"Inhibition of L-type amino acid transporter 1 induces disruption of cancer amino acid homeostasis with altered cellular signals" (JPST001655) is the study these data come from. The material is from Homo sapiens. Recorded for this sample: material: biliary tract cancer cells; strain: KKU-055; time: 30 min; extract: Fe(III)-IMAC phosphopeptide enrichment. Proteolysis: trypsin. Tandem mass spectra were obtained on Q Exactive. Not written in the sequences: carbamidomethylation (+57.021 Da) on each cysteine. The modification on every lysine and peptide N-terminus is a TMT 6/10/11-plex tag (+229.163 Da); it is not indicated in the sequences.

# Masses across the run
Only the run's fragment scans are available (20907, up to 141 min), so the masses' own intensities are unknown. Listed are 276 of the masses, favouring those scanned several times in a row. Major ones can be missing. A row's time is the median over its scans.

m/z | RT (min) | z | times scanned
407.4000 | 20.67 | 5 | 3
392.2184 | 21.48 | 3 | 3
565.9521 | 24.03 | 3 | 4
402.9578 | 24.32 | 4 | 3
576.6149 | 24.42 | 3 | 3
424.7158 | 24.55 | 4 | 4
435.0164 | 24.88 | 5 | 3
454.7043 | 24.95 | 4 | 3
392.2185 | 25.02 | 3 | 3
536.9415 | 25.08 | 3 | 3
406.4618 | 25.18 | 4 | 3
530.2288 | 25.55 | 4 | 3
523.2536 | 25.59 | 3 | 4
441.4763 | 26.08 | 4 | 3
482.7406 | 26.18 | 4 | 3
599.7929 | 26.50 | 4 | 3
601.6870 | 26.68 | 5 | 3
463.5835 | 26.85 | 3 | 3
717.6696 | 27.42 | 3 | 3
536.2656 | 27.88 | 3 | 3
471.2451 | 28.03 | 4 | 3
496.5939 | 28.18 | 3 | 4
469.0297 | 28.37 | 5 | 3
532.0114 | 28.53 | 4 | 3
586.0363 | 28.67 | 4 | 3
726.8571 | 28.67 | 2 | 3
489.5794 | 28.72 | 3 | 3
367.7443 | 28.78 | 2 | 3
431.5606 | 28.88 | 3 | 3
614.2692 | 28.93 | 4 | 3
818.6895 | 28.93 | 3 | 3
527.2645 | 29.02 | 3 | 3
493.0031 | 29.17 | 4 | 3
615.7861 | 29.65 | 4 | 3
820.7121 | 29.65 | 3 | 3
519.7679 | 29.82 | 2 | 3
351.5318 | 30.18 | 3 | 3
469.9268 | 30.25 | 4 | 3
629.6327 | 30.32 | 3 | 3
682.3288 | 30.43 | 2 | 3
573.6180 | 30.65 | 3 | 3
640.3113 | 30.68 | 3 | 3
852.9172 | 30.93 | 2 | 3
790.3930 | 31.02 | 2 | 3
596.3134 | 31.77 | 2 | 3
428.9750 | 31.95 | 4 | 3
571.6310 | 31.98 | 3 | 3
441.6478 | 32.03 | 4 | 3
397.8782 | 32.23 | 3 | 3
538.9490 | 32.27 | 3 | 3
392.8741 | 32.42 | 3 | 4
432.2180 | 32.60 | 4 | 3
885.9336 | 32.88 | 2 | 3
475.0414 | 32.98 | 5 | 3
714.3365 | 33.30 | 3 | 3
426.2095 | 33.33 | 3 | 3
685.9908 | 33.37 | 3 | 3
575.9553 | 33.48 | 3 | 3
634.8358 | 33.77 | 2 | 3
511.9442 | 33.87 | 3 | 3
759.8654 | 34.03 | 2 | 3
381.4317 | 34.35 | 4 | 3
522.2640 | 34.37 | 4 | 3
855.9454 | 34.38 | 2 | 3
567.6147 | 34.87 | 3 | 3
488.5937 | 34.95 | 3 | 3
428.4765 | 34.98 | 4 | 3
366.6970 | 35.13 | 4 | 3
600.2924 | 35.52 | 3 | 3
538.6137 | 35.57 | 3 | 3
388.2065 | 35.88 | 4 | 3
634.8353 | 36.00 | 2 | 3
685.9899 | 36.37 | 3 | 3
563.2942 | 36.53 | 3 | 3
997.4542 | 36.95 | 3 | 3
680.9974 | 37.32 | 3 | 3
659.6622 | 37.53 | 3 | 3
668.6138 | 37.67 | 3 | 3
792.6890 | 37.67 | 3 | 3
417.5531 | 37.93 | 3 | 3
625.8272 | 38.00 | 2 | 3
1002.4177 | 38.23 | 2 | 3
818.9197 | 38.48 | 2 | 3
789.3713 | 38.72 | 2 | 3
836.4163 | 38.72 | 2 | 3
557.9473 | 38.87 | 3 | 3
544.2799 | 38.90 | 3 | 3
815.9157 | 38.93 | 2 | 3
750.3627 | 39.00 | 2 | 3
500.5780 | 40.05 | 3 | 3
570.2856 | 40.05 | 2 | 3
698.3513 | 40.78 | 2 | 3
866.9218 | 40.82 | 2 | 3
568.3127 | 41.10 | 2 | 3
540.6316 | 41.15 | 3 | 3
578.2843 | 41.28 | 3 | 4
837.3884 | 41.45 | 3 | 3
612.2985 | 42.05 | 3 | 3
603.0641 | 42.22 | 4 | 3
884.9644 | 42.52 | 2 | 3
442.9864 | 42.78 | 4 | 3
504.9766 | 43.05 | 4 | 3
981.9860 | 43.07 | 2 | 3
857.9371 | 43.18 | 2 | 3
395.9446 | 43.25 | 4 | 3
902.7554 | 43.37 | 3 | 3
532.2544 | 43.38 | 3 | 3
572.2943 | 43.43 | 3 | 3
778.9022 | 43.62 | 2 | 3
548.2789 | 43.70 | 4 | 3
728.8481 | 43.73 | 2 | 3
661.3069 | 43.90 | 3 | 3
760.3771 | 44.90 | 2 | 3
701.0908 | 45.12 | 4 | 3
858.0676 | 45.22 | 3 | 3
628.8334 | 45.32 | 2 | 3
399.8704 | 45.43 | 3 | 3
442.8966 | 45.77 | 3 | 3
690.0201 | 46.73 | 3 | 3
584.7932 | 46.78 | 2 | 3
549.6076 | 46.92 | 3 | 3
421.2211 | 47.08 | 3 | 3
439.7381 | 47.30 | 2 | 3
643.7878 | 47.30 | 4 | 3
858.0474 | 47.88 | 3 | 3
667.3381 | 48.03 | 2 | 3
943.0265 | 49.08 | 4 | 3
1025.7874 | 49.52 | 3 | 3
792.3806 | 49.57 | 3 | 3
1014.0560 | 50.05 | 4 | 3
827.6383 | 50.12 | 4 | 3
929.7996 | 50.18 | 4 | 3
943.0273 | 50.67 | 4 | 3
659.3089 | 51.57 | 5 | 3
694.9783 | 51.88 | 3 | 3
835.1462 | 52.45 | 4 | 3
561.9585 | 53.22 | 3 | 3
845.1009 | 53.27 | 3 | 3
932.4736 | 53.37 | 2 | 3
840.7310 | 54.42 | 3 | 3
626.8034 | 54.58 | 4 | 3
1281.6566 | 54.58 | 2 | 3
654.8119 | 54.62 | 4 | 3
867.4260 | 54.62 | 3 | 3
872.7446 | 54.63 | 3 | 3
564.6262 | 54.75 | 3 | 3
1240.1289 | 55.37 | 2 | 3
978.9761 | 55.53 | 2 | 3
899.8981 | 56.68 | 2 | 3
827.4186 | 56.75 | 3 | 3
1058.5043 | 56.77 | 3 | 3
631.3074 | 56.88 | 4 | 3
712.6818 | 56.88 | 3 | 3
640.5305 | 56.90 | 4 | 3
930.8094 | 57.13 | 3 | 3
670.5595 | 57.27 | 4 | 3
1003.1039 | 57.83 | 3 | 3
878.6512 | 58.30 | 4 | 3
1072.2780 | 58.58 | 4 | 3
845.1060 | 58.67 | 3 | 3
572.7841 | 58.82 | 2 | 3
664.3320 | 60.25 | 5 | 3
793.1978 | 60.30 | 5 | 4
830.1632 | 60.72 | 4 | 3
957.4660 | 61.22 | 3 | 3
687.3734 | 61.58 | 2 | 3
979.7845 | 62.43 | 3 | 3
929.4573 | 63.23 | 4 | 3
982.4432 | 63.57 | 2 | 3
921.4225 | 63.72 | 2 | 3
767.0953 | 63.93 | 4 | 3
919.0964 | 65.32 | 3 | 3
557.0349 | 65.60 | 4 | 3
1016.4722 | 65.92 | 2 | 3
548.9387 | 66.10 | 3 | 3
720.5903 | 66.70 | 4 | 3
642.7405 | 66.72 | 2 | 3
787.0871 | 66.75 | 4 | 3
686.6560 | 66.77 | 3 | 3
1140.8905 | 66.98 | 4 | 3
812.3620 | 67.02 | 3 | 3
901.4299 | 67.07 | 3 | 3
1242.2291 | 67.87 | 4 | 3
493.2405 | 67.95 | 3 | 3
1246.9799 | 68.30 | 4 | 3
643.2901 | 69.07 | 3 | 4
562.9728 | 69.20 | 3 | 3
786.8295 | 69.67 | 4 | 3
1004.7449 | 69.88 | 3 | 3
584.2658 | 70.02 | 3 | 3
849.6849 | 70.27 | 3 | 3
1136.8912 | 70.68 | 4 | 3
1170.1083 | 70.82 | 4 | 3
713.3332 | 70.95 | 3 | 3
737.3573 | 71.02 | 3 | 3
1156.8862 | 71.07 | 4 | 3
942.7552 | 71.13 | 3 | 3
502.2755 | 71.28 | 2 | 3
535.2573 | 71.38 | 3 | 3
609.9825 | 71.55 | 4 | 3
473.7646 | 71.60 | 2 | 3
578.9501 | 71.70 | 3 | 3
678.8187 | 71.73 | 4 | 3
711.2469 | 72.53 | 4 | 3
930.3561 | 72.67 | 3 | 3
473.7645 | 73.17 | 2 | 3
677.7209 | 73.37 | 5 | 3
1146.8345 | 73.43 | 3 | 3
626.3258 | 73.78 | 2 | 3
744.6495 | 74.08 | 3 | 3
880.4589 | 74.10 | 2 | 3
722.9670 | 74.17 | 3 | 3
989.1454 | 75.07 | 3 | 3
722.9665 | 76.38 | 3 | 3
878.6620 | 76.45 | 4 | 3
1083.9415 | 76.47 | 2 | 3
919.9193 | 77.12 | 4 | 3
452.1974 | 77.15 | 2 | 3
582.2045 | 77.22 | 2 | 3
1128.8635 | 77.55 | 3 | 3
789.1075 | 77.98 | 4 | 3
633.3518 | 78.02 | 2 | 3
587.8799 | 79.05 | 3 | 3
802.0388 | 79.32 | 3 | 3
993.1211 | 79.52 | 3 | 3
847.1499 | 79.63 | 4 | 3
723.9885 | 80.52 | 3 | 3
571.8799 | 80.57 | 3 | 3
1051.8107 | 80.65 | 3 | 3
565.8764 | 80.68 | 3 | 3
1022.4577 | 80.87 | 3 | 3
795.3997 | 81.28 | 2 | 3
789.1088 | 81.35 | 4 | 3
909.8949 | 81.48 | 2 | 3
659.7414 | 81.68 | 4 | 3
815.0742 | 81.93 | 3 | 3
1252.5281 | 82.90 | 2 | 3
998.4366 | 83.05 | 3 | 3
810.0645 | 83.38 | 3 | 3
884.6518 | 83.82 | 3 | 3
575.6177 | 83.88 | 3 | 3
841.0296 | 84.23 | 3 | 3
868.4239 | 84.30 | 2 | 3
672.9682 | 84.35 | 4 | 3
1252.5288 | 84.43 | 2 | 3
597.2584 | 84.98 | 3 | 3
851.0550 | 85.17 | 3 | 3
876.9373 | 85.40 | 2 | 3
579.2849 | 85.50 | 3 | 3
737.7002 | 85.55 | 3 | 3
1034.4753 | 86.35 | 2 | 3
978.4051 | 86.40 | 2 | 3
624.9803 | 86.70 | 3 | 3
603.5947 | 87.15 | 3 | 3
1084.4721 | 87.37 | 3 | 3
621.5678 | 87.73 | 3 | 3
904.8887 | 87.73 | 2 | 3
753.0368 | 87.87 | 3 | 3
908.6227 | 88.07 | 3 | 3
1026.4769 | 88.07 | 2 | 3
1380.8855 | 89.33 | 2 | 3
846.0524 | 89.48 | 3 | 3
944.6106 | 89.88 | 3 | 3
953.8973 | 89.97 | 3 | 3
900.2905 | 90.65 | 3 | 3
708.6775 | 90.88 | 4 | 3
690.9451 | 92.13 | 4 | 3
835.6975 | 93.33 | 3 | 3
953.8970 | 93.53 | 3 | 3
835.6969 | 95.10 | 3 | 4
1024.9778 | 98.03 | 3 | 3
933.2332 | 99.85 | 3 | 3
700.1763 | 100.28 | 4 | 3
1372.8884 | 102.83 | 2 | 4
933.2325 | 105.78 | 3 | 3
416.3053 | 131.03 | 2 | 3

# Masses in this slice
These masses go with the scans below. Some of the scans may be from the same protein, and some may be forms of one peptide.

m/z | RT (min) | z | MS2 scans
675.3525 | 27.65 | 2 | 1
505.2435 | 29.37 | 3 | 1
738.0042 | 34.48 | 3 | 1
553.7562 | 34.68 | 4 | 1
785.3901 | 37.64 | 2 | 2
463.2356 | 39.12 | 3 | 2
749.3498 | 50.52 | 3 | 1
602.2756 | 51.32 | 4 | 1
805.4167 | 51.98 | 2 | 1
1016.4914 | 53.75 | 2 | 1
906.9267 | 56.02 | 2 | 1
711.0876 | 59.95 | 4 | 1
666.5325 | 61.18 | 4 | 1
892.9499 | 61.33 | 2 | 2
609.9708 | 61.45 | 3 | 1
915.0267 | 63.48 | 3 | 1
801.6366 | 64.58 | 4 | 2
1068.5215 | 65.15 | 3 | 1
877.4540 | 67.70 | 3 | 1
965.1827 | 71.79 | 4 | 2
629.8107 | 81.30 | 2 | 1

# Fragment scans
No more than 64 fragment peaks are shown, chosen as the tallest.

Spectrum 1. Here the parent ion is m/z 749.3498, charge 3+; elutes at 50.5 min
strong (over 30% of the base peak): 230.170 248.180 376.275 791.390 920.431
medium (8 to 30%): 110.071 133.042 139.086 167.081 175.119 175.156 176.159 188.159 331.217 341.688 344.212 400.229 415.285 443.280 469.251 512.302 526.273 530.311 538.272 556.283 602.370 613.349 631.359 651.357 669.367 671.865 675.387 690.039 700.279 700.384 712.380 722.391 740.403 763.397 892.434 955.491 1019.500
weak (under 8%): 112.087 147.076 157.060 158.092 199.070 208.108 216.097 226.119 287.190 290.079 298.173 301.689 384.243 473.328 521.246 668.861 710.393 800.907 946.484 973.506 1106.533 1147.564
Peak assignments:
whole tag: 230.170
b6: 920.431
b5: 791.390
b3: 530.311
b4: 631.359
y3: 400.229
y1: 175.119
b1: 344.212
b2: 443.280
b4-H2O: 613.349
y5-H3PO4: 556.283
a6: 892.434
y6-H3PO4: 669.367
y7-H3PO4: 740.403
a2: 415.285
b7: 1019.500
y9-H3PO4: 955.491
C(cam) immonium: 133.042
b3-H2O: 512.302
y4-H3PO4: 469.251
a5: 763.397
y1-NH3: 158.092
b8: 1106.533
R-NH3 immonium: 112.087
Possible sequences:
1) NVSTCEVSSSQAISS[+79.9663]PQR (95%)
Protein: Homeodomain-interacting protein kinase 2 (HIPK2, Q9H2X6)

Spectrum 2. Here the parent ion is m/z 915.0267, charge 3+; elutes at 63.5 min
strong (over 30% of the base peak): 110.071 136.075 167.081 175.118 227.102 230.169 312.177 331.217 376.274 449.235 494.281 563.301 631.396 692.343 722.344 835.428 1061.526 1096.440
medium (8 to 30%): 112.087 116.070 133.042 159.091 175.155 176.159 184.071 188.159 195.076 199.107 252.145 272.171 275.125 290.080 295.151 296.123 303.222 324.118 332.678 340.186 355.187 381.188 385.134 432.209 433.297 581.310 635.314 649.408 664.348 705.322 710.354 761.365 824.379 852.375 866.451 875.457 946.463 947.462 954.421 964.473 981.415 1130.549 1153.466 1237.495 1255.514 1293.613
Peak assignments:
whole tag: 230.169
y5: 722.344
y1: 175.118
H immonium: 110.071
Y immonium: 136.075
b4-H3PO4: 692.343
y2: 312.177
b7-H3PO4: 1096.440
y3: 449.235
b1: 331.217
b3-H3PO4: 563.301
y6: 835.428
internal PE: 227.102
y8: 1061.526
b2: 494.281
y2-NH3: 295.151
y7: 964.473
y4: 635.314
b5-H3PO4: 852.375
C(cam) immonium: 133.042
y10-H3PO4: 1293.613
internal PE-CO: 199.107
b8-H3PO4: 1153.466
internal HH: 275.125
internal EC: 290.080
b6-H3PO4: 981.415
y7-H2O 13C: 947.462
y7-H2O: 946.463
y9-H3PO4: 1130.549
y5-NH3: 705.322
W immonium: 159.091
a1: 303.222
R-NH3 immonium: 112.087
internal PEI: 340.186
y3-NH3: 432.209
Possible sequences:
1) TYS[+79.9663]ECEDGTYS[+79.9663]PEISWHHR (90%)
Protein: Phosphatidylserine synthase 1 (PTDSS1, P48651)

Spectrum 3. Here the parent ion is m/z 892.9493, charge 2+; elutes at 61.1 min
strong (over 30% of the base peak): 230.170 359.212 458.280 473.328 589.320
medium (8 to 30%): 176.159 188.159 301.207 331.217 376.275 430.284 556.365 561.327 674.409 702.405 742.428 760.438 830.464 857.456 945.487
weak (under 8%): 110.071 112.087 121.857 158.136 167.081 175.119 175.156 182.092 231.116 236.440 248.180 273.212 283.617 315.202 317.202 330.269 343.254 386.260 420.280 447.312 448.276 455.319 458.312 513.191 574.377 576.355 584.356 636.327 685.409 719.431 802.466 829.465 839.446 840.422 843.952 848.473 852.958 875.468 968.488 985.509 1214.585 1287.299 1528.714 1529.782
Peak assignments:
y2: 473.328
whole tag: 230.170
b3: 589.320
b1: 359.212
b2: 458.280
y1: 376.275
b6: 945.487
b4: 702.405
y5-H3PO4: 742.428
b5: 830.464
a1: 331.217
a2: 430.284
y3-H3PO4: 556.365
a4: 674.409
y6-H3PO4: 857.456
a3: 561.327
b9-H3PO4: 1214.585
precursor-H3PO4²⁺: 843.952
a5: 802.466
y7-H3PO4: 985.509
y4-H3PO4: 685.409
internal VM: 231.116
y2-H2O: 455.319
y3-H2O: 636.327
Possible sequences:
1) EVMLQN[+0.9840]GET[+79.9663]PK (90%)
Protein: Chromodomain-helicase-DNA-binding protein 4 (CHD4, Q14839)

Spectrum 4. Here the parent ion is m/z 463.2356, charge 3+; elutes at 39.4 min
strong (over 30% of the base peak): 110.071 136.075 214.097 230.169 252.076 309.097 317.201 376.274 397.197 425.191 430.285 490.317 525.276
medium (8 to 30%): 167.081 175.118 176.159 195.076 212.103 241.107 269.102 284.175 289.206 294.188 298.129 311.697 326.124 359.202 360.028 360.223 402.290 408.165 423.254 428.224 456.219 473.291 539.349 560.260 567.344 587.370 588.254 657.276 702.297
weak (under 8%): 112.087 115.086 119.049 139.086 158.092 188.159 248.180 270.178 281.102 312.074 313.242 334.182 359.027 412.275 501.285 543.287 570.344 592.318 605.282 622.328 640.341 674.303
Peak assignments:
whole tag: 230.169
H immonium: 110.071
b2: 430.285
y5-H2O: 525.276
b1: 317.201
y3: 359.202
a2: 402.290
y1: 175.118
y4-H2O: 428.224
a3: 539.349
b3: 567.344
a1: 289.206
b3²⁺: 284.175
y6-H2O: 622.328
y5: 543.287
b2-H2O: 412.275
y6: 640.341
R-NH3 immonium: 112.087
y1-NH3: 158.092
Possible sequences:
1) SLHT[+79.9663]PPSPSR (85%)
2) SLHTPPS[+79.9663]PSR (15%)
The doubt is over which residue is modified.
Protein: CCR4-NOT transcription complex subunit 2 (CNOT2, Q9NZN8)

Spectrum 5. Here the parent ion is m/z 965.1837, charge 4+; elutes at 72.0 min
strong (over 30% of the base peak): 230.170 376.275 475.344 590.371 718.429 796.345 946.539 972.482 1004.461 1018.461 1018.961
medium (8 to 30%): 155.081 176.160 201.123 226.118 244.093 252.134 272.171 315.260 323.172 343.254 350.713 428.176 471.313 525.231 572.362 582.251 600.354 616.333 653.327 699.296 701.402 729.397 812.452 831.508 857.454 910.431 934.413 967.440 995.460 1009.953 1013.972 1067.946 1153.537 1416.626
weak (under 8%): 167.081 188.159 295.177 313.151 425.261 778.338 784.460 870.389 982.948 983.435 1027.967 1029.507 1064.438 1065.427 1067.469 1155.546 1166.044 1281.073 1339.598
Peak assignments:
y1: 376.275
y2: 475.344
y3: 590.371
whole tag: 230.170
y4: 718.429
b6: 972.482
y6: 946.539
b1: 343.254
y4-NH3: 701.402
b4: 729.397
b3: 600.354
y5: 831.508
b2: 471.313
y4-H2O²⁺: 350.713
internal AGP: 226.118
internal GP: 155.081
internal GPAP: 323.172
b5: 857.454
b18-NH3²⁺: 1067.946
a3: 572.362
internal QD: 244.093
internal PPG: 252.134
a1: 315.260
b7: 1029.507
b9-H3PO4: 1155.546
Possible sequences:
1) LQEEQDGGS[+79.9663]SDEDRAGPAPPGAS[+79.9663]DGVDIQDVK (40%)
2) LQEEQDGGS[+79.9663]S[+79.9663]DEDRAGPAPPGASDGVDIQDVK (30%)
3) LQEEQDGGSS[+79.9663]DEDRAGPAPPGAS[+79.9663]DGVDIQDVK (20%)
The doubt is over which residue is modified.
Protein: Probable ATP-dependent RNA helicase DHX34 (DHX34, Q14147)

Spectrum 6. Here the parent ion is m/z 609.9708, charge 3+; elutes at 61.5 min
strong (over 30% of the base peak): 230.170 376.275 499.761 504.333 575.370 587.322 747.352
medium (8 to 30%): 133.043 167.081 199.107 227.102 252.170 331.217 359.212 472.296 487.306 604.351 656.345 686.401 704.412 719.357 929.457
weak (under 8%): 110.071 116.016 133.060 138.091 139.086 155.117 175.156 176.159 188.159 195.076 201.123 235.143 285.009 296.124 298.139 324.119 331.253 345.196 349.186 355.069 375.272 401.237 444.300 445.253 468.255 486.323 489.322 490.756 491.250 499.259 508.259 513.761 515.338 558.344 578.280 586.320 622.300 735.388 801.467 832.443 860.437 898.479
Peak assignments:
b3: 587.322
whole tag: 230.170
y1: 376.275
y3: 575.370
b4: 747.352
y2: 504.333
a4: 719.357
y4: 704.412
b1: 359.212
b2: 472.296
y4-H2O: 686.401
b6-H3PO4: 929.457
C(cam) immonium: 133.043
y2-NH3: 487.306
internal PE-CO: 199.107
internal PE: 227.102
a1: 331.217
a2: 444.300
y3-NH3: 558.344
y2-H2O: 486.323
a5: 832.443
y5: 801.467
b5: 860.437
internal PEA: 298.139
y5²⁺: 401.237
Possible sequences:
1) EIDCLS[+79.9663]PEAQK (99%)
Protein: Leucine-rich repeat flightless-interacting protein 1 (LRRFIP1, Q32MZ4)

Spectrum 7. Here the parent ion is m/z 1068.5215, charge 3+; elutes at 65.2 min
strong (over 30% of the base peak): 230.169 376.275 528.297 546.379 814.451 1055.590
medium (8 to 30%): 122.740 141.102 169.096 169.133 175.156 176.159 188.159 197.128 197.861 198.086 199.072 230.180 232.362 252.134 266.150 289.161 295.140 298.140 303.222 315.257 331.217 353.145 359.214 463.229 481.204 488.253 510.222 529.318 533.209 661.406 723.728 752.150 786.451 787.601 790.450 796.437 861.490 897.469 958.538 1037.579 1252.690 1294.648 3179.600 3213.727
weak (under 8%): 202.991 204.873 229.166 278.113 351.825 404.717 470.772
Peak assignments:
whole tag: 230.169
y8: 1055.590
y1: 376.275
y3: 546.379
y8²⁺: 528.297
b6: 814.451
b1: 331.217
y7: 958.538
b3: 529.318
b11-H3PO4: 1294.648
y6: 861.490
internal PAP: 266.150
internal PV-CO: 169.133
b6-H2O: 796.437
internal PA-CO: 141.102
y4: 661.406
a6: 786.451
internal PPAED: 510.222
internal PA: 169.096
y8-H2O: 1037.579
internal PV: 197.128
y5: 790.450
a1: 303.222
internal PAE: 298.140
y7-H2O²⁺: 470.772
Possible sequences:
1) TPTPSTPGDT[+79.9663]QPNT[+79.9663]PAPVPPAEDGIK (85%)
Protein: Chromodomain-helicase-DNA-binding protein 4 (CHD4, Q14839)

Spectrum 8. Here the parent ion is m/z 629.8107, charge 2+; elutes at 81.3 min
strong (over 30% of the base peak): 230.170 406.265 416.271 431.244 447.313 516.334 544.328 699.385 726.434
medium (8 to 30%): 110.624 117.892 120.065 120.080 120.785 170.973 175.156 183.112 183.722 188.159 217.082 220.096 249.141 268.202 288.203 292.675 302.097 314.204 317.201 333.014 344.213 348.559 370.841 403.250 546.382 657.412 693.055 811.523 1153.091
Peak assignments:
b3: 544.328
b2: 431.244
b5-H3PO4: 726.434
whole tag: 230.170
a3: 516.334
y2-H2O: 217.082
b1: 344.213
a2: 403.250
y1: 120.065
b4: 657.412
internal SLL: 314.204
Possible sequences:
1) NSLLS[+79.9663]LSDT (70%)
2) NSLLSLS[+79.9663]DT (25%)
The doubt is over which residue is modified.
Protein: Eukaryotic translation initiation factor 3 subunit M (EIF3M, Q7L2H7)

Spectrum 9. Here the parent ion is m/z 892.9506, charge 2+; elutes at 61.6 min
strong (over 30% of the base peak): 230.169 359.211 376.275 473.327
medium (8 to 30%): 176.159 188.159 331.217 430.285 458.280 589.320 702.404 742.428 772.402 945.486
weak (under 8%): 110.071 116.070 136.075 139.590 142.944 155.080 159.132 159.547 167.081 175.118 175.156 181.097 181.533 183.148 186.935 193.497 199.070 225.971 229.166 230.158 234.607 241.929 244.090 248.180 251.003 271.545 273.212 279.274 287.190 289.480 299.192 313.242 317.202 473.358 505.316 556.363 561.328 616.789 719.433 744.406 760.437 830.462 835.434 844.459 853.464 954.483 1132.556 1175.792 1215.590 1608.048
The same precursor as scan 3. Recurring here: scan 3's b1, b2, b3, b4, b5, b6, y1 and y2.
Peak assignments:
whole tag: 230.169
y2: 473.327
b1: 359.211
y1: 376.275
b3: 589.320
b2: 458.280
a1: 331.217
b4: 702.404
a2: 430.285
b6: 945.486
y5-H3PO4: 742.428
b5: 830.462
y3-H3PO4: 556.363
a3: 561.328
internal QN[+0.9840]: 244.090
Possible sequences:
1) EVMLQN[+0.9840]GET[+79.9663]PK (90%)
Protein: Chromodomain-helicase-DNA-binding protein 4 (CHD4, Q14839)

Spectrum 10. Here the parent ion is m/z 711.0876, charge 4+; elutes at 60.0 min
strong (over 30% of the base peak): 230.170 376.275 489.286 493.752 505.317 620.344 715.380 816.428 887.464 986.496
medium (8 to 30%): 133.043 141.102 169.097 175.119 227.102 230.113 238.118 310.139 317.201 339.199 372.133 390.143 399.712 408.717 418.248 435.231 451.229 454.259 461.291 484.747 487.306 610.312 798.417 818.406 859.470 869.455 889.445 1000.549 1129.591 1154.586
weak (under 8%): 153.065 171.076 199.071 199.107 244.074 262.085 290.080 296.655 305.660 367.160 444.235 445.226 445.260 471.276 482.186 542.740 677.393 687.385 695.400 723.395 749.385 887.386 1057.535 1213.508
Peak assignments:
b3: 489.286
b7: 887.464
y7-H3PO4²⁺: 493.752
y2: 505.317
b5: 715.380
y7-H3PO4: 986.496
y1: 376.275
whole tag: 230.170
y3: 620.344
b6: 816.428
b6-H2O: 798.417
y6-H3PO4: 889.445
internal AP: 169.097
internal AP-CO: 141.102
y5-H3PO4: 818.406
y9-H3PO4: 1154.586
b2: 418.248
b8: 1000.549
a3: 461.291
internal TQ: 230.113
b9: 1129.591
b1: 317.201
a7: 859.470
internal PE: 227.102
y2-H2O: 487.306
b7-H2O: 869.455
internal CTQ: 390.143
C(cam) immonium: 133.043
internal CTQ-H2O: 372.133
y7²⁺: 542.740
y4: 749.385
a5: 687.385
internal CT-H2O: 244.074
internal CT: 262.085
internal PE-CO: 199.107
b3-H2O: 471.276
y6-H3PO4²⁺: 445.226
y8-H3PO4: 1057.535
internal EC: 290.080
Possible sequences:
1) STAPETAIECTQAPAPAS[+79.9663]EDEK (99%)
Protein: Chromodomain-helicase-DNA-binding protein 4 (CHD4, Q14839)

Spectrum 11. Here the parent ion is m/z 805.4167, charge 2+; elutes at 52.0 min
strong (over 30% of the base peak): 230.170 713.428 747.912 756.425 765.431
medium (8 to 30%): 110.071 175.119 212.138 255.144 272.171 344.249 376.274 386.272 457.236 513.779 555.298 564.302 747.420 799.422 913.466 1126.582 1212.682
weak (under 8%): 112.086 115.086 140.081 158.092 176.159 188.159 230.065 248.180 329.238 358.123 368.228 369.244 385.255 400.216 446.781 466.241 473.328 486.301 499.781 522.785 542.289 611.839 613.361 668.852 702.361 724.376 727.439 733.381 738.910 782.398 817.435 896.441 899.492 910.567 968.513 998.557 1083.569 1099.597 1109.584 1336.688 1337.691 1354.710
Peak assignments:
precursor-H3PO4²⁺: 756.425
y6: 713.428
whole tag: 230.170
y2-NH3: 255.144
b6-H3PO4: 799.422
y2: 272.171
y11-H3PO4: 1126.582
b9-H3PO4²⁺: 564.302
b8-H3PO4²⁺: 513.779
y1: 175.119
b1: 386.272
b7-H3PO4²⁺: 457.236
b7-H3PO4: 913.466
y8: 899.492
b6-H3PO4²⁺: 400.216
b4-H3PO4: 613.361
y1-NH3: 158.092
R-NH3 immonium: 112.086
y3-NH3: 368.228
y9-H3PO4: 968.513
y4: 486.301
y3: 385.255
Possible sequences:
1) RSAS[+79.9663]ADNLTLPR (95%)
Protein: Cyclin-Y (CCNY, Q8ND76)

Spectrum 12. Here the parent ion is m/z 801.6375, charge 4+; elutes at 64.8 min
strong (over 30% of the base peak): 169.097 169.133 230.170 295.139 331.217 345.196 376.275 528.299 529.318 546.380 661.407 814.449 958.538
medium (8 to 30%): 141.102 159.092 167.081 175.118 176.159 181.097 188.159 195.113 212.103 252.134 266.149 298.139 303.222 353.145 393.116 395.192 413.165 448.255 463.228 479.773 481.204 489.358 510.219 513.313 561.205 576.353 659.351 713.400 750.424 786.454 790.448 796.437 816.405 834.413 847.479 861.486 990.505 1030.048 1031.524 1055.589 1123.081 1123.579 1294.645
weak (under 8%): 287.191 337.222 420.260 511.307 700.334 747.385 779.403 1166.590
The same neutral mass as scan 7, at another charge and at about the same time. The peaks in common include scan 7's y1, y3, y4, y5, y6, y7, y8 and y8²⁺.
Peak assignments:
y8²⁺: 528.299
y1: 376.275
y3: 546.380
whole tag: 230.170
b6: 814.449
y7: 958.538
b3: 529.318
y4: 661.407
b1: 331.217
internal PA: 169.097
y6: 861.486
y8: 1055.589
b11-H3PO4: 1294.645
internal PA-CO: 141.102
y5: 790.448
y7²⁺: 479.773
b6-H2O: 796.437
internal PAP: 266.149
a6: 786.454
internal PAE: 298.139
internal PPAED: 510.219
internal PNT[+79.9663]PA: 561.205
b5: 713.400
internal PP: 195.113
y2: 489.358
internal PAED: 413.165
internal PN: 212.103
internal PNT[+79.9663]: 393.116
internal PPAE: 395.192
a1: 303.222
b10-H3PO4: 1166.590
b3-H2O: 511.307
Possible sequences:
1) TPTPSTPGDT[+79.9663]QPNT[+79.9663]PAPVPPAEDGIK (95%)
Protein: Chromodomain-helicase-DNA-binding protein 4 (CHD4, Q14839)

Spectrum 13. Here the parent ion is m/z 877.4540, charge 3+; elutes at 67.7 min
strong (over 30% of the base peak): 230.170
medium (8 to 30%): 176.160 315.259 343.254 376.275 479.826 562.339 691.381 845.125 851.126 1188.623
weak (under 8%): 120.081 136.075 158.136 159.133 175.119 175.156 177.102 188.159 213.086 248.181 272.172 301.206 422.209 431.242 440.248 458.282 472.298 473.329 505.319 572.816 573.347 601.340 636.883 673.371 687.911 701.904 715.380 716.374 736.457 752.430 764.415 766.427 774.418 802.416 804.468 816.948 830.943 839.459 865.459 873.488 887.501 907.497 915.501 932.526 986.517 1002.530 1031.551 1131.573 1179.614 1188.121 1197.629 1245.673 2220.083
Peak assignments:
whole tag: 230.170
y1: 376.275
y3: 562.339
b1: 343.254
a1: 315.259
y4: 691.381
b2: 472.298
y2: 505.319
b5: 802.416
y6-H3PO4: 873.488
b3: 601.340
y8-H3PO4: 1131.573
y7-H3PO4: 1002.530
y5: 804.468
b4: 715.380
b6: 915.501
b7²⁺: 636.883
y4-H2O: 673.371
a6: 887.501
a5: 774.418
a3: 573.347
Possible sequences:
1) IEENSLKEEES[+79.9663]IEGEK (99%)
Protein: Chromodomain-helicase-DNA-binding protein 4 (CHD4, Q14839)

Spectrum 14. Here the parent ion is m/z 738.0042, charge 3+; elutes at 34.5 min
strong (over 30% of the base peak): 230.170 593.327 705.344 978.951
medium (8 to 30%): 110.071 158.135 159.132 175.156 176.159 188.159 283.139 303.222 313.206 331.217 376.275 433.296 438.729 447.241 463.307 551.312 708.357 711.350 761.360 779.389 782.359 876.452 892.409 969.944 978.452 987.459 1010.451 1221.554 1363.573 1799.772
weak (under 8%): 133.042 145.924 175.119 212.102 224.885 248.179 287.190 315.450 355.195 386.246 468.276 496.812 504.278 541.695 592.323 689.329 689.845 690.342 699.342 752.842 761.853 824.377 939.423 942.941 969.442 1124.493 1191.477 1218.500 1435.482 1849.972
Peak assignments:
whole tag: 230.170
y3: 593.327
precursor-H3PO4³⁺: 705.344
b1: 331.217
b3-H3PO4: 551.312
y12²⁺: 782.359
y4: 708.357
H immonium: 110.071
b12-H3PO4²⁺: 761.360
y9: 1221.554
y5: 779.389
a1: 303.222
y14-H3PO4²⁺: 892.409
y2: 433.296
y1: 376.275
y7: 1010.451
b6-H3PO4²⁺: 447.241
internal PNA: 283.139
internal PN: 212.102
y6: 939.423
y4-H2O: 690.342
y10²⁺: 689.329
y8: 1124.493
b2: 468.276
C(cam) immonium: 133.042
Possible sequences:
1) THT[+79.9663]GERPNACADCGK (99%)
Protein: Zinc finger protein 787 (ZNF787, Q6DD87)

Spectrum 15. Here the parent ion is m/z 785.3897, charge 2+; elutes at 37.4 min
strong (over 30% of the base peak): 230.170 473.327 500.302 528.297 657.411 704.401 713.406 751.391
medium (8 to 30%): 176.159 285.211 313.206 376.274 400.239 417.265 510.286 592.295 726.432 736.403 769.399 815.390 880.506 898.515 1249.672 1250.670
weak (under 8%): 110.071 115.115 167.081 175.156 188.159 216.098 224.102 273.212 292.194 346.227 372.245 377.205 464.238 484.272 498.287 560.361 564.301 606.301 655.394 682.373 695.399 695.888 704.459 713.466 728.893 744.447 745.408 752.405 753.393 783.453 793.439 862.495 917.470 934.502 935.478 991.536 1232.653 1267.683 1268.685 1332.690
Peak assignments:
y2: 473.327
whole tag: 230.170
b3-CH4SO: 528.297
y4: 657.411
y7-H3PO4: 880.506
y1: 376.274
y5-H3PO4: 726.432
b2-CH4SO: 400.239
b3: 592.295
b6-H3PO4: 815.390
precursor-H3PO4²⁺: 736.403
b1: 377.205
b5-CH4SO: 682.373
b2: 464.238
y3: 560.361
a3: 564.301
y6-H3PO4: 783.453
precursor-CH4SO²⁺: 753.393
Possible sequences:
1) M[+15.9949]SQPGS[+79.9663]PSPK (99%)
Protein: Chromodomain-helicase-DNA-binding protein 4 (CHD4, Q14839)

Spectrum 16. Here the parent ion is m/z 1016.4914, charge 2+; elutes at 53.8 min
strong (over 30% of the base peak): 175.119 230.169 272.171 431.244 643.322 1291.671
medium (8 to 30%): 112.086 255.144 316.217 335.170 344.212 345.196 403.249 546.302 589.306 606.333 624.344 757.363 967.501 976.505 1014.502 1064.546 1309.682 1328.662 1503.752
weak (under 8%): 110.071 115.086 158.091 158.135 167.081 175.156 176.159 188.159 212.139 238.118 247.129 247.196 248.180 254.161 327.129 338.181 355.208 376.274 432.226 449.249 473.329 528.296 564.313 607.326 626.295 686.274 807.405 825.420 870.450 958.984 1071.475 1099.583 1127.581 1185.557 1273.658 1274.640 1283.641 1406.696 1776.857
Peak assignments:
y2: 272.171
b4: 643.322
whole tag: 230.169
b2: 431.244
y13-H3PO4: 1291.671
y1: 175.119
b1: 344.212
y6-H2O: 606.333
a2: 403.249
precursor-H3PO4²⁺: 967.501
b5: 757.363
y2-NH3: 255.144
y11-H3PO4: 1064.546
a1: 316.217
y6: 624.344
R-NH3 immonium: 112.086
y15-H3PO4: 1503.752
y14-H3PO4: 1406.696
b4-NH3: 626.295
b6: 870.450
y2-H2O: 254.161
y3-H2O: 355.208
b3: 528.296
y8-H2O: 807.405
internal PN[+0.9840]N: 327.129
y1-NH3: 158.091
y8: 825.420
Possible sequences:
1) NSPN[+0.9840]NIS[+79.9663]GISNPPGTPR (90%)
Protein: Single-stranded DNA-binding protein 3 (SSBP3, Q9BWW4)

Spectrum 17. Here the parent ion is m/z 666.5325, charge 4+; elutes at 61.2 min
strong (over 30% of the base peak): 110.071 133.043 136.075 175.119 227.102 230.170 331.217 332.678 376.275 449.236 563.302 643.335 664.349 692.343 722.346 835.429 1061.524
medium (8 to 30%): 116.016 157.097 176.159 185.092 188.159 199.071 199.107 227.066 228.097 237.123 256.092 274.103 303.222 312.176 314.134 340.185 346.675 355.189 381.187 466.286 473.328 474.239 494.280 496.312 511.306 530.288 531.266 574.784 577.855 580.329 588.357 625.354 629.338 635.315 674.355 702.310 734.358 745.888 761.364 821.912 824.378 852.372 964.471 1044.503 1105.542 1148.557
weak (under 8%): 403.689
Compared with scan 2, this peptide measures about 79.96 Da lighter. Recurring here: that scan's y1, y2, y3, y4, y5, y6, y7 and y8.
Peak assignments:
b4-H3PO4: 692.343
whole tag: 230.170
Y immonium: 136.075
y5: 722.346
y8: 1061.524
H immonium: 110.071
C(cam) immonium: 133.043
y6: 835.429
y1: 175.119
internal PE: 227.102
b3-H3PO4: 563.302
b1: 331.217
y3: 449.236
b2: 494.280
y2: 312.176
y9: 1148.557
internal PE-CO: 199.107
y8²⁺: 531.266
y7: 964.471
y4: 635.315
b5-H3PO4: 852.372
internal SPE: 314.134
y9²⁺: 574.784
a2: 466.286
internal SP: 185.092
a1: 303.222
internal DGT-H2O: 256.092
internal PEI: 340.185
internal SP-CO: 157.097
y8-NH3: 1044.503
internal DGT: 274.103
Possible sequences:
1) TYS[+79.9663]ECEDGTYSPEISWHHR (99%)
Protein: Phosphatidylserine synthase 1 (PTDSS1, P48651)

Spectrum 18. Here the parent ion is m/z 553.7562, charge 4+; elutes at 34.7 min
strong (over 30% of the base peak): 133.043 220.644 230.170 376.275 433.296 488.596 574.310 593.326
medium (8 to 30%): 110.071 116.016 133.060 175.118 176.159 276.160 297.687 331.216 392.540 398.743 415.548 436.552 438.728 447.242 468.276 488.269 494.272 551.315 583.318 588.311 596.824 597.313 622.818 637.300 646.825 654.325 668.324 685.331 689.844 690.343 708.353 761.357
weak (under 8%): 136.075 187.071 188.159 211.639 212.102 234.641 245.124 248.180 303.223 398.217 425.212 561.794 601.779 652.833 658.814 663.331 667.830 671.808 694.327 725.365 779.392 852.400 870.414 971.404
Same neutral mass as scan 14, in a different charge state and at about the same time. Shared peaks include that scan's b1, b2, y1, y2, y3, y4 and y5.
Peak assignments:
y2: 433.296
y3: 593.326
whole tag: 230.170
C(cam) immonium: 133.043
y1: 376.275
y4: 708.353
H immonium: 110.071
b12-H3PO4²⁺: 761.357
b1: 331.216
b9-H3PO4²⁺: 588.311
b10-H3PO4²⁺: 668.324
b3-H3PO4: 551.315
y4-H2O: 690.343
b2: 468.276
b9²⁺: 637.300
b6-H3PO4²⁺: 447.242
b3-H3PO4²⁺: 276.160
y5: 779.392
a1: 303.223
b8²⁺: 601.779
b2²⁺: 234.641
Possible sequences:
1) THT[+79.9663]GERPNACADCGK (99%)
Protein: Zinc finger protein 787 (ZNF787, Q6DD87)

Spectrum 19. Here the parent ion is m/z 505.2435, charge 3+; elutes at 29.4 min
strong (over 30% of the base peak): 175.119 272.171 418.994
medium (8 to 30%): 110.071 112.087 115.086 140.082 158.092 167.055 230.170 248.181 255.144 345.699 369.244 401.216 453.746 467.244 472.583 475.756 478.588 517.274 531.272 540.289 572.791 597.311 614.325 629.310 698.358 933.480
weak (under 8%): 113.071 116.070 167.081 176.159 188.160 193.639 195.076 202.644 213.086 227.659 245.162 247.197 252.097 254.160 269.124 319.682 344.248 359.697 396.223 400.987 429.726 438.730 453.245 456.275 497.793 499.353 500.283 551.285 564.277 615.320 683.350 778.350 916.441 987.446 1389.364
Peak assignments:
y2: 272.171
y1: 175.119
y2-NH3: 255.144
b3-NH3: 614.325
whole tag: 230.170
b9-H3PO4²⁺: 572.791
R-NH3 immonium: 112.087
b8²⁺: 531.272
y1-NH3: 158.092
y6-H3PO4: 597.311
b7²⁺: 467.244
y5-H3PO4: 540.289
y7-H3PO4: 698.358
precursor-H3PO4³⁺: 472.583
b5-H2O²⁺: 401.216
b7: 933.480
b6²⁺: 438.730
b2-NH3: 500.283
b7-NH3: 916.441
b4²⁺: 359.697
b1²⁺: 193.639
b6-H2O²⁺: 429.726
y2-H2O: 254.160
Possible sequences:
1) RMNSTGGQT[+79.9663]PR (99%)
Protein: Protein IWS1 homolog (IWS1, Q96ST2)

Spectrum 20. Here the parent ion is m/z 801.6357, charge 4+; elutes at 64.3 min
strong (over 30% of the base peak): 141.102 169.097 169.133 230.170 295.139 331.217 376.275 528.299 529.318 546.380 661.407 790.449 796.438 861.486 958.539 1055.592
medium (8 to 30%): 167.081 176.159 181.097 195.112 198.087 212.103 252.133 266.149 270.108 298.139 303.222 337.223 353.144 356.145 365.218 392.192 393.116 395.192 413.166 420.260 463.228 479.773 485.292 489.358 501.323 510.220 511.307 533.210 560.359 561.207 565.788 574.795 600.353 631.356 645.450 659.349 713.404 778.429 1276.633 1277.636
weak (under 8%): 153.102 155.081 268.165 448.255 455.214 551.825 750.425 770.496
The same precursor as scan 12. A modification may sit on another residue here, which would move the fragments between the two sites. Recurring here: that scan's y3, y4, y5, y6, y7, y7²⁺, y8 and y8²⁺.
Peak assignments:
y1: 376.275
y8²⁺: 528.299
y3: 546.380
b3: 529.318
b6-H3PO4: 796.438
whole tag: 230.170
internal PA: 169.097
b1: 331.217
internal PA-CO: 141.102
y7: 958.539
y8: 1055.592
y4: 661.407
y6: 861.486
y5: 790.449
y7²⁺: 479.773
internal PNT[+79.9663]: 393.116
internal PAP: 266.149
b3-H2O: 511.307
internal PNT[+79.9663]PA: 561.207
internal PPAED: 510.220
y2: 489.358
internal PP: 195.112
internal PPAE: 395.192
internal PAED: 413.166
internal PN: 212.103
a1: 303.222
b5: 713.404
internal PGD: 270.108
internal PAE: 298.139
a3: 501.323
internal PAPV: 365.218
internal APV: 268.165
internal PG: 155.081
Possible sequences:
1) TPTPST[+79.9663]PGDTQPNT[+79.9663]PAPVPPAEDGIK (55%)
2) TPTPST[+79.9663]PGDT[+79.9663]QPNTPAPVPPAEDGIK (30%)
The doubt is over which residue is modified.
Protein: Chromodomain-helicase-DNA-binding protein 4 (CHD4, Q14839)

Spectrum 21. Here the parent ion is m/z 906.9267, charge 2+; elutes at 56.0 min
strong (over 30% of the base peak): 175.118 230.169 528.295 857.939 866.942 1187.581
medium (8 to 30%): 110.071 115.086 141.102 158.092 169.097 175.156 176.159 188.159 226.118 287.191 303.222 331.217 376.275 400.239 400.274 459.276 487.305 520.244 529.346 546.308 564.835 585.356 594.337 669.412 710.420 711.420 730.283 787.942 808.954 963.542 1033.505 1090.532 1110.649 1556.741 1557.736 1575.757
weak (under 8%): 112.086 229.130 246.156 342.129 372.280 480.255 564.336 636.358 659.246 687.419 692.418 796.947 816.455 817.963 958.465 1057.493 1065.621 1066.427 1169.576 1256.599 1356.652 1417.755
Peak assignments:
whole tag: 230.169
y12: 1187.581
b3-H3PO4: 528.295
y1: 175.118
precursor-H3PO4²⁺: 857.939
b1: 331.217
b2: 459.276
y5: 529.346
a1: 303.222
y7-H2O: 711.420
y1-NH3: 158.092
y10: 1033.505
y11: 1090.532
y8: 816.455
y2: 246.156
y2-NH3: 229.130
y13-H3PO4: 1256.599
y12-H2O: 1169.576
b9-H3PO4: 1057.493
R-NH3 immonium: 112.086
b8-H2O: 1066.427
Possible sequences:
1) TQS[+79.9663]PGGCSAEAVLAR (99%)
Protein: Protein HEXIM2 (HEXIM2, Q96MH2)

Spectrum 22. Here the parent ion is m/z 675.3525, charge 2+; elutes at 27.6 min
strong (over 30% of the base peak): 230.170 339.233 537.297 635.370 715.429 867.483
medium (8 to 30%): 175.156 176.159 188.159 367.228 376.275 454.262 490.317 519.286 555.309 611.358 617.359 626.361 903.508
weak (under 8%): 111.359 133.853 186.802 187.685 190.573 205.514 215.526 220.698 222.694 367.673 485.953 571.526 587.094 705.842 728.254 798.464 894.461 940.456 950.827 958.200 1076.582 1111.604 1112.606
Peak assignments:
whole tag: 230.170
y4: 715.429
b3-H3PO4: 537.297
a1: 339.233
b1: 367.228
y1: 376.275
precursor-H3PO4²⁺: 626.361
y2: 490.317
b2: 454.262
y5-H3PO4: 798.464
Possible sequences:
1) HST[+79.9663]PQNK (99%)
Protein: Deoxynucleotidyltransferase terminal-interacting protein 2 (DNTTIP2, Q5QJE6)

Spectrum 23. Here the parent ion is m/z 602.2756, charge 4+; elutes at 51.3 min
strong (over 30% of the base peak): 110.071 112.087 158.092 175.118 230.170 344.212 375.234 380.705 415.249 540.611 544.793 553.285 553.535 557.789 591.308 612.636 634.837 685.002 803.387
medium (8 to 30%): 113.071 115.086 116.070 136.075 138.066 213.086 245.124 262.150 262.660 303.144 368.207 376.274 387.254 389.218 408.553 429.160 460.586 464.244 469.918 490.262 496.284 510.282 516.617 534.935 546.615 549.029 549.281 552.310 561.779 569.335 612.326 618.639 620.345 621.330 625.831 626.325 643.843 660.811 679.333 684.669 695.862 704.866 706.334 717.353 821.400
Peak assignments:
y7: 803.387
y3: 375.234
y5: 591.308
y1: 175.118
H immonium: 110.071
b2: 415.249
whole tag: 230.170
R-NH3 immonium: 112.087
b1: 344.212
y1-NH3: 158.092
y9²⁺: 561.779
y6: 706.334
a2: 387.254
b5-H3PO4²⁺: 389.218
Y immonium: 136.075
y4: 490.262
y12-H3PO4²⁺: 717.353
b7-H3PO4²⁺: 510.282
y2-NH3: 245.124
b3: 552.310
internal PD: 213.086
internal PDTD: 429.160
b4-H3PO4: 621.330
y11-H3PO4²⁺: 660.811
y2: 262.150
Possible sequences:
1) NAHS[+79.9663]RLES[+79.9663]YRPDTDLSR (98%)
Protein: Cyclin-Y (CCNY, Q8ND76)

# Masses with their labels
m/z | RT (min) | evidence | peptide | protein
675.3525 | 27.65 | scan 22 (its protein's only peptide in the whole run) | HST[+79.9663]PQNK | DNTTIP2 (rests on one peptide)
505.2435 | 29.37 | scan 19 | RMNSTGGQT[+79.9663]PR | IWS1
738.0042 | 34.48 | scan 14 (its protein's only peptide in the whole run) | THT[+79.9663]GERPNACADCGK | ZNF787 (rests on one peptide)
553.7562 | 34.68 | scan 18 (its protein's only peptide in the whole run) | THT[+79.9663]GERPNACADCGK | ZNF787 (rests on one peptide)
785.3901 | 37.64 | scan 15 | M[+15.9949]SQPGS[+79.9663]PSPK | CHD4
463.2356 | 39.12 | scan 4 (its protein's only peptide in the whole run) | SLHT[+79.9663]PPSPSR (site uncertain) | CNOT2 (rests on one peptide)
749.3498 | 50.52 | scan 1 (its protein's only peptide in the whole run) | NVSTCEVSSSQAISS[+79.9663]PQR | HIPK2 (rests on one peptide)
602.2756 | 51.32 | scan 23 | NAHS[+79.9663]RLES[+79.9663]YRPDTDLSR | CCNY
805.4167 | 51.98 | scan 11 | RSAS[+79.9663]ADNLTLPR | CCNY
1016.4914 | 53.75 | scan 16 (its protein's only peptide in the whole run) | NSPN[+0.9840]NIS[+79.9663]GISNPPGTPR | SSBP3 (rests on one peptide)
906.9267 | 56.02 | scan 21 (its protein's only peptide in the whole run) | TQS[+79.9663]PGGCSAEAVLAR | HEXIM2 (rests on one peptide)
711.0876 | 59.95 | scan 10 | STAPETAIECTQAPAPAS[+79.9663]EDEK | CHD4
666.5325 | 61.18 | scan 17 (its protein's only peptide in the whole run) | TYS[+79.9663]ECEDGTYSPEISWHHR | PTDSS1 (rests on one peptide)
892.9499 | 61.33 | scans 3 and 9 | EVMLQN[+0.9840]GET[+79.9663]PK | CHD4
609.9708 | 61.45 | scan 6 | EIDCLS[+79.9663]PEAQK | LRRFIP1
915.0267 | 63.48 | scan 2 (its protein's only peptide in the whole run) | TYS[+79.9663]ECEDGTYS[+79.9663]PEISWHHR | PTDSS1 (rests on one peptide)
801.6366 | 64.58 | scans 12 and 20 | TPTPSTPGDT[+79.9663]QPNT[+79.9663]PAPVPPAEDGIK | CHD4
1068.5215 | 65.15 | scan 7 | TPTPSTPGDT[+79.9663]QPNT[+79.9663]PAPVPPAEDGIK | CHD4
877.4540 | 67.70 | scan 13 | IEENSLKEEES[+79.9663]IEGEK | CHD4
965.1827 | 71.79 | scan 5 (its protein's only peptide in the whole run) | LQEEQDGGS[+79.9663]SDEDRAGPAPPGAS[+79.9663]DGVDIQDVK (site uncertain) | DHX34 (rests on one peptide)
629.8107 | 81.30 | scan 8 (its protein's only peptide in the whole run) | NSLLS[+79.9663]LSDT (site uncertain) | EIF3M (rests on one peptide)

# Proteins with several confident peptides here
- Scans 3, 7, 9, 10, 12, 13, 15 and 20: 5 peptides of Chromodomain-helicase-DNA-binding protein 4 (CHD4, Q14839). These scans cover residues 1530-1581, 1585-1606 and 1671-1681 of its 1912 residues.
- Scans 11 and 23: 2 peptides of Cyclin-Y (CCNY, Q8ND76). These scans cover residues 18-34 and 323-334 of its 341 residues.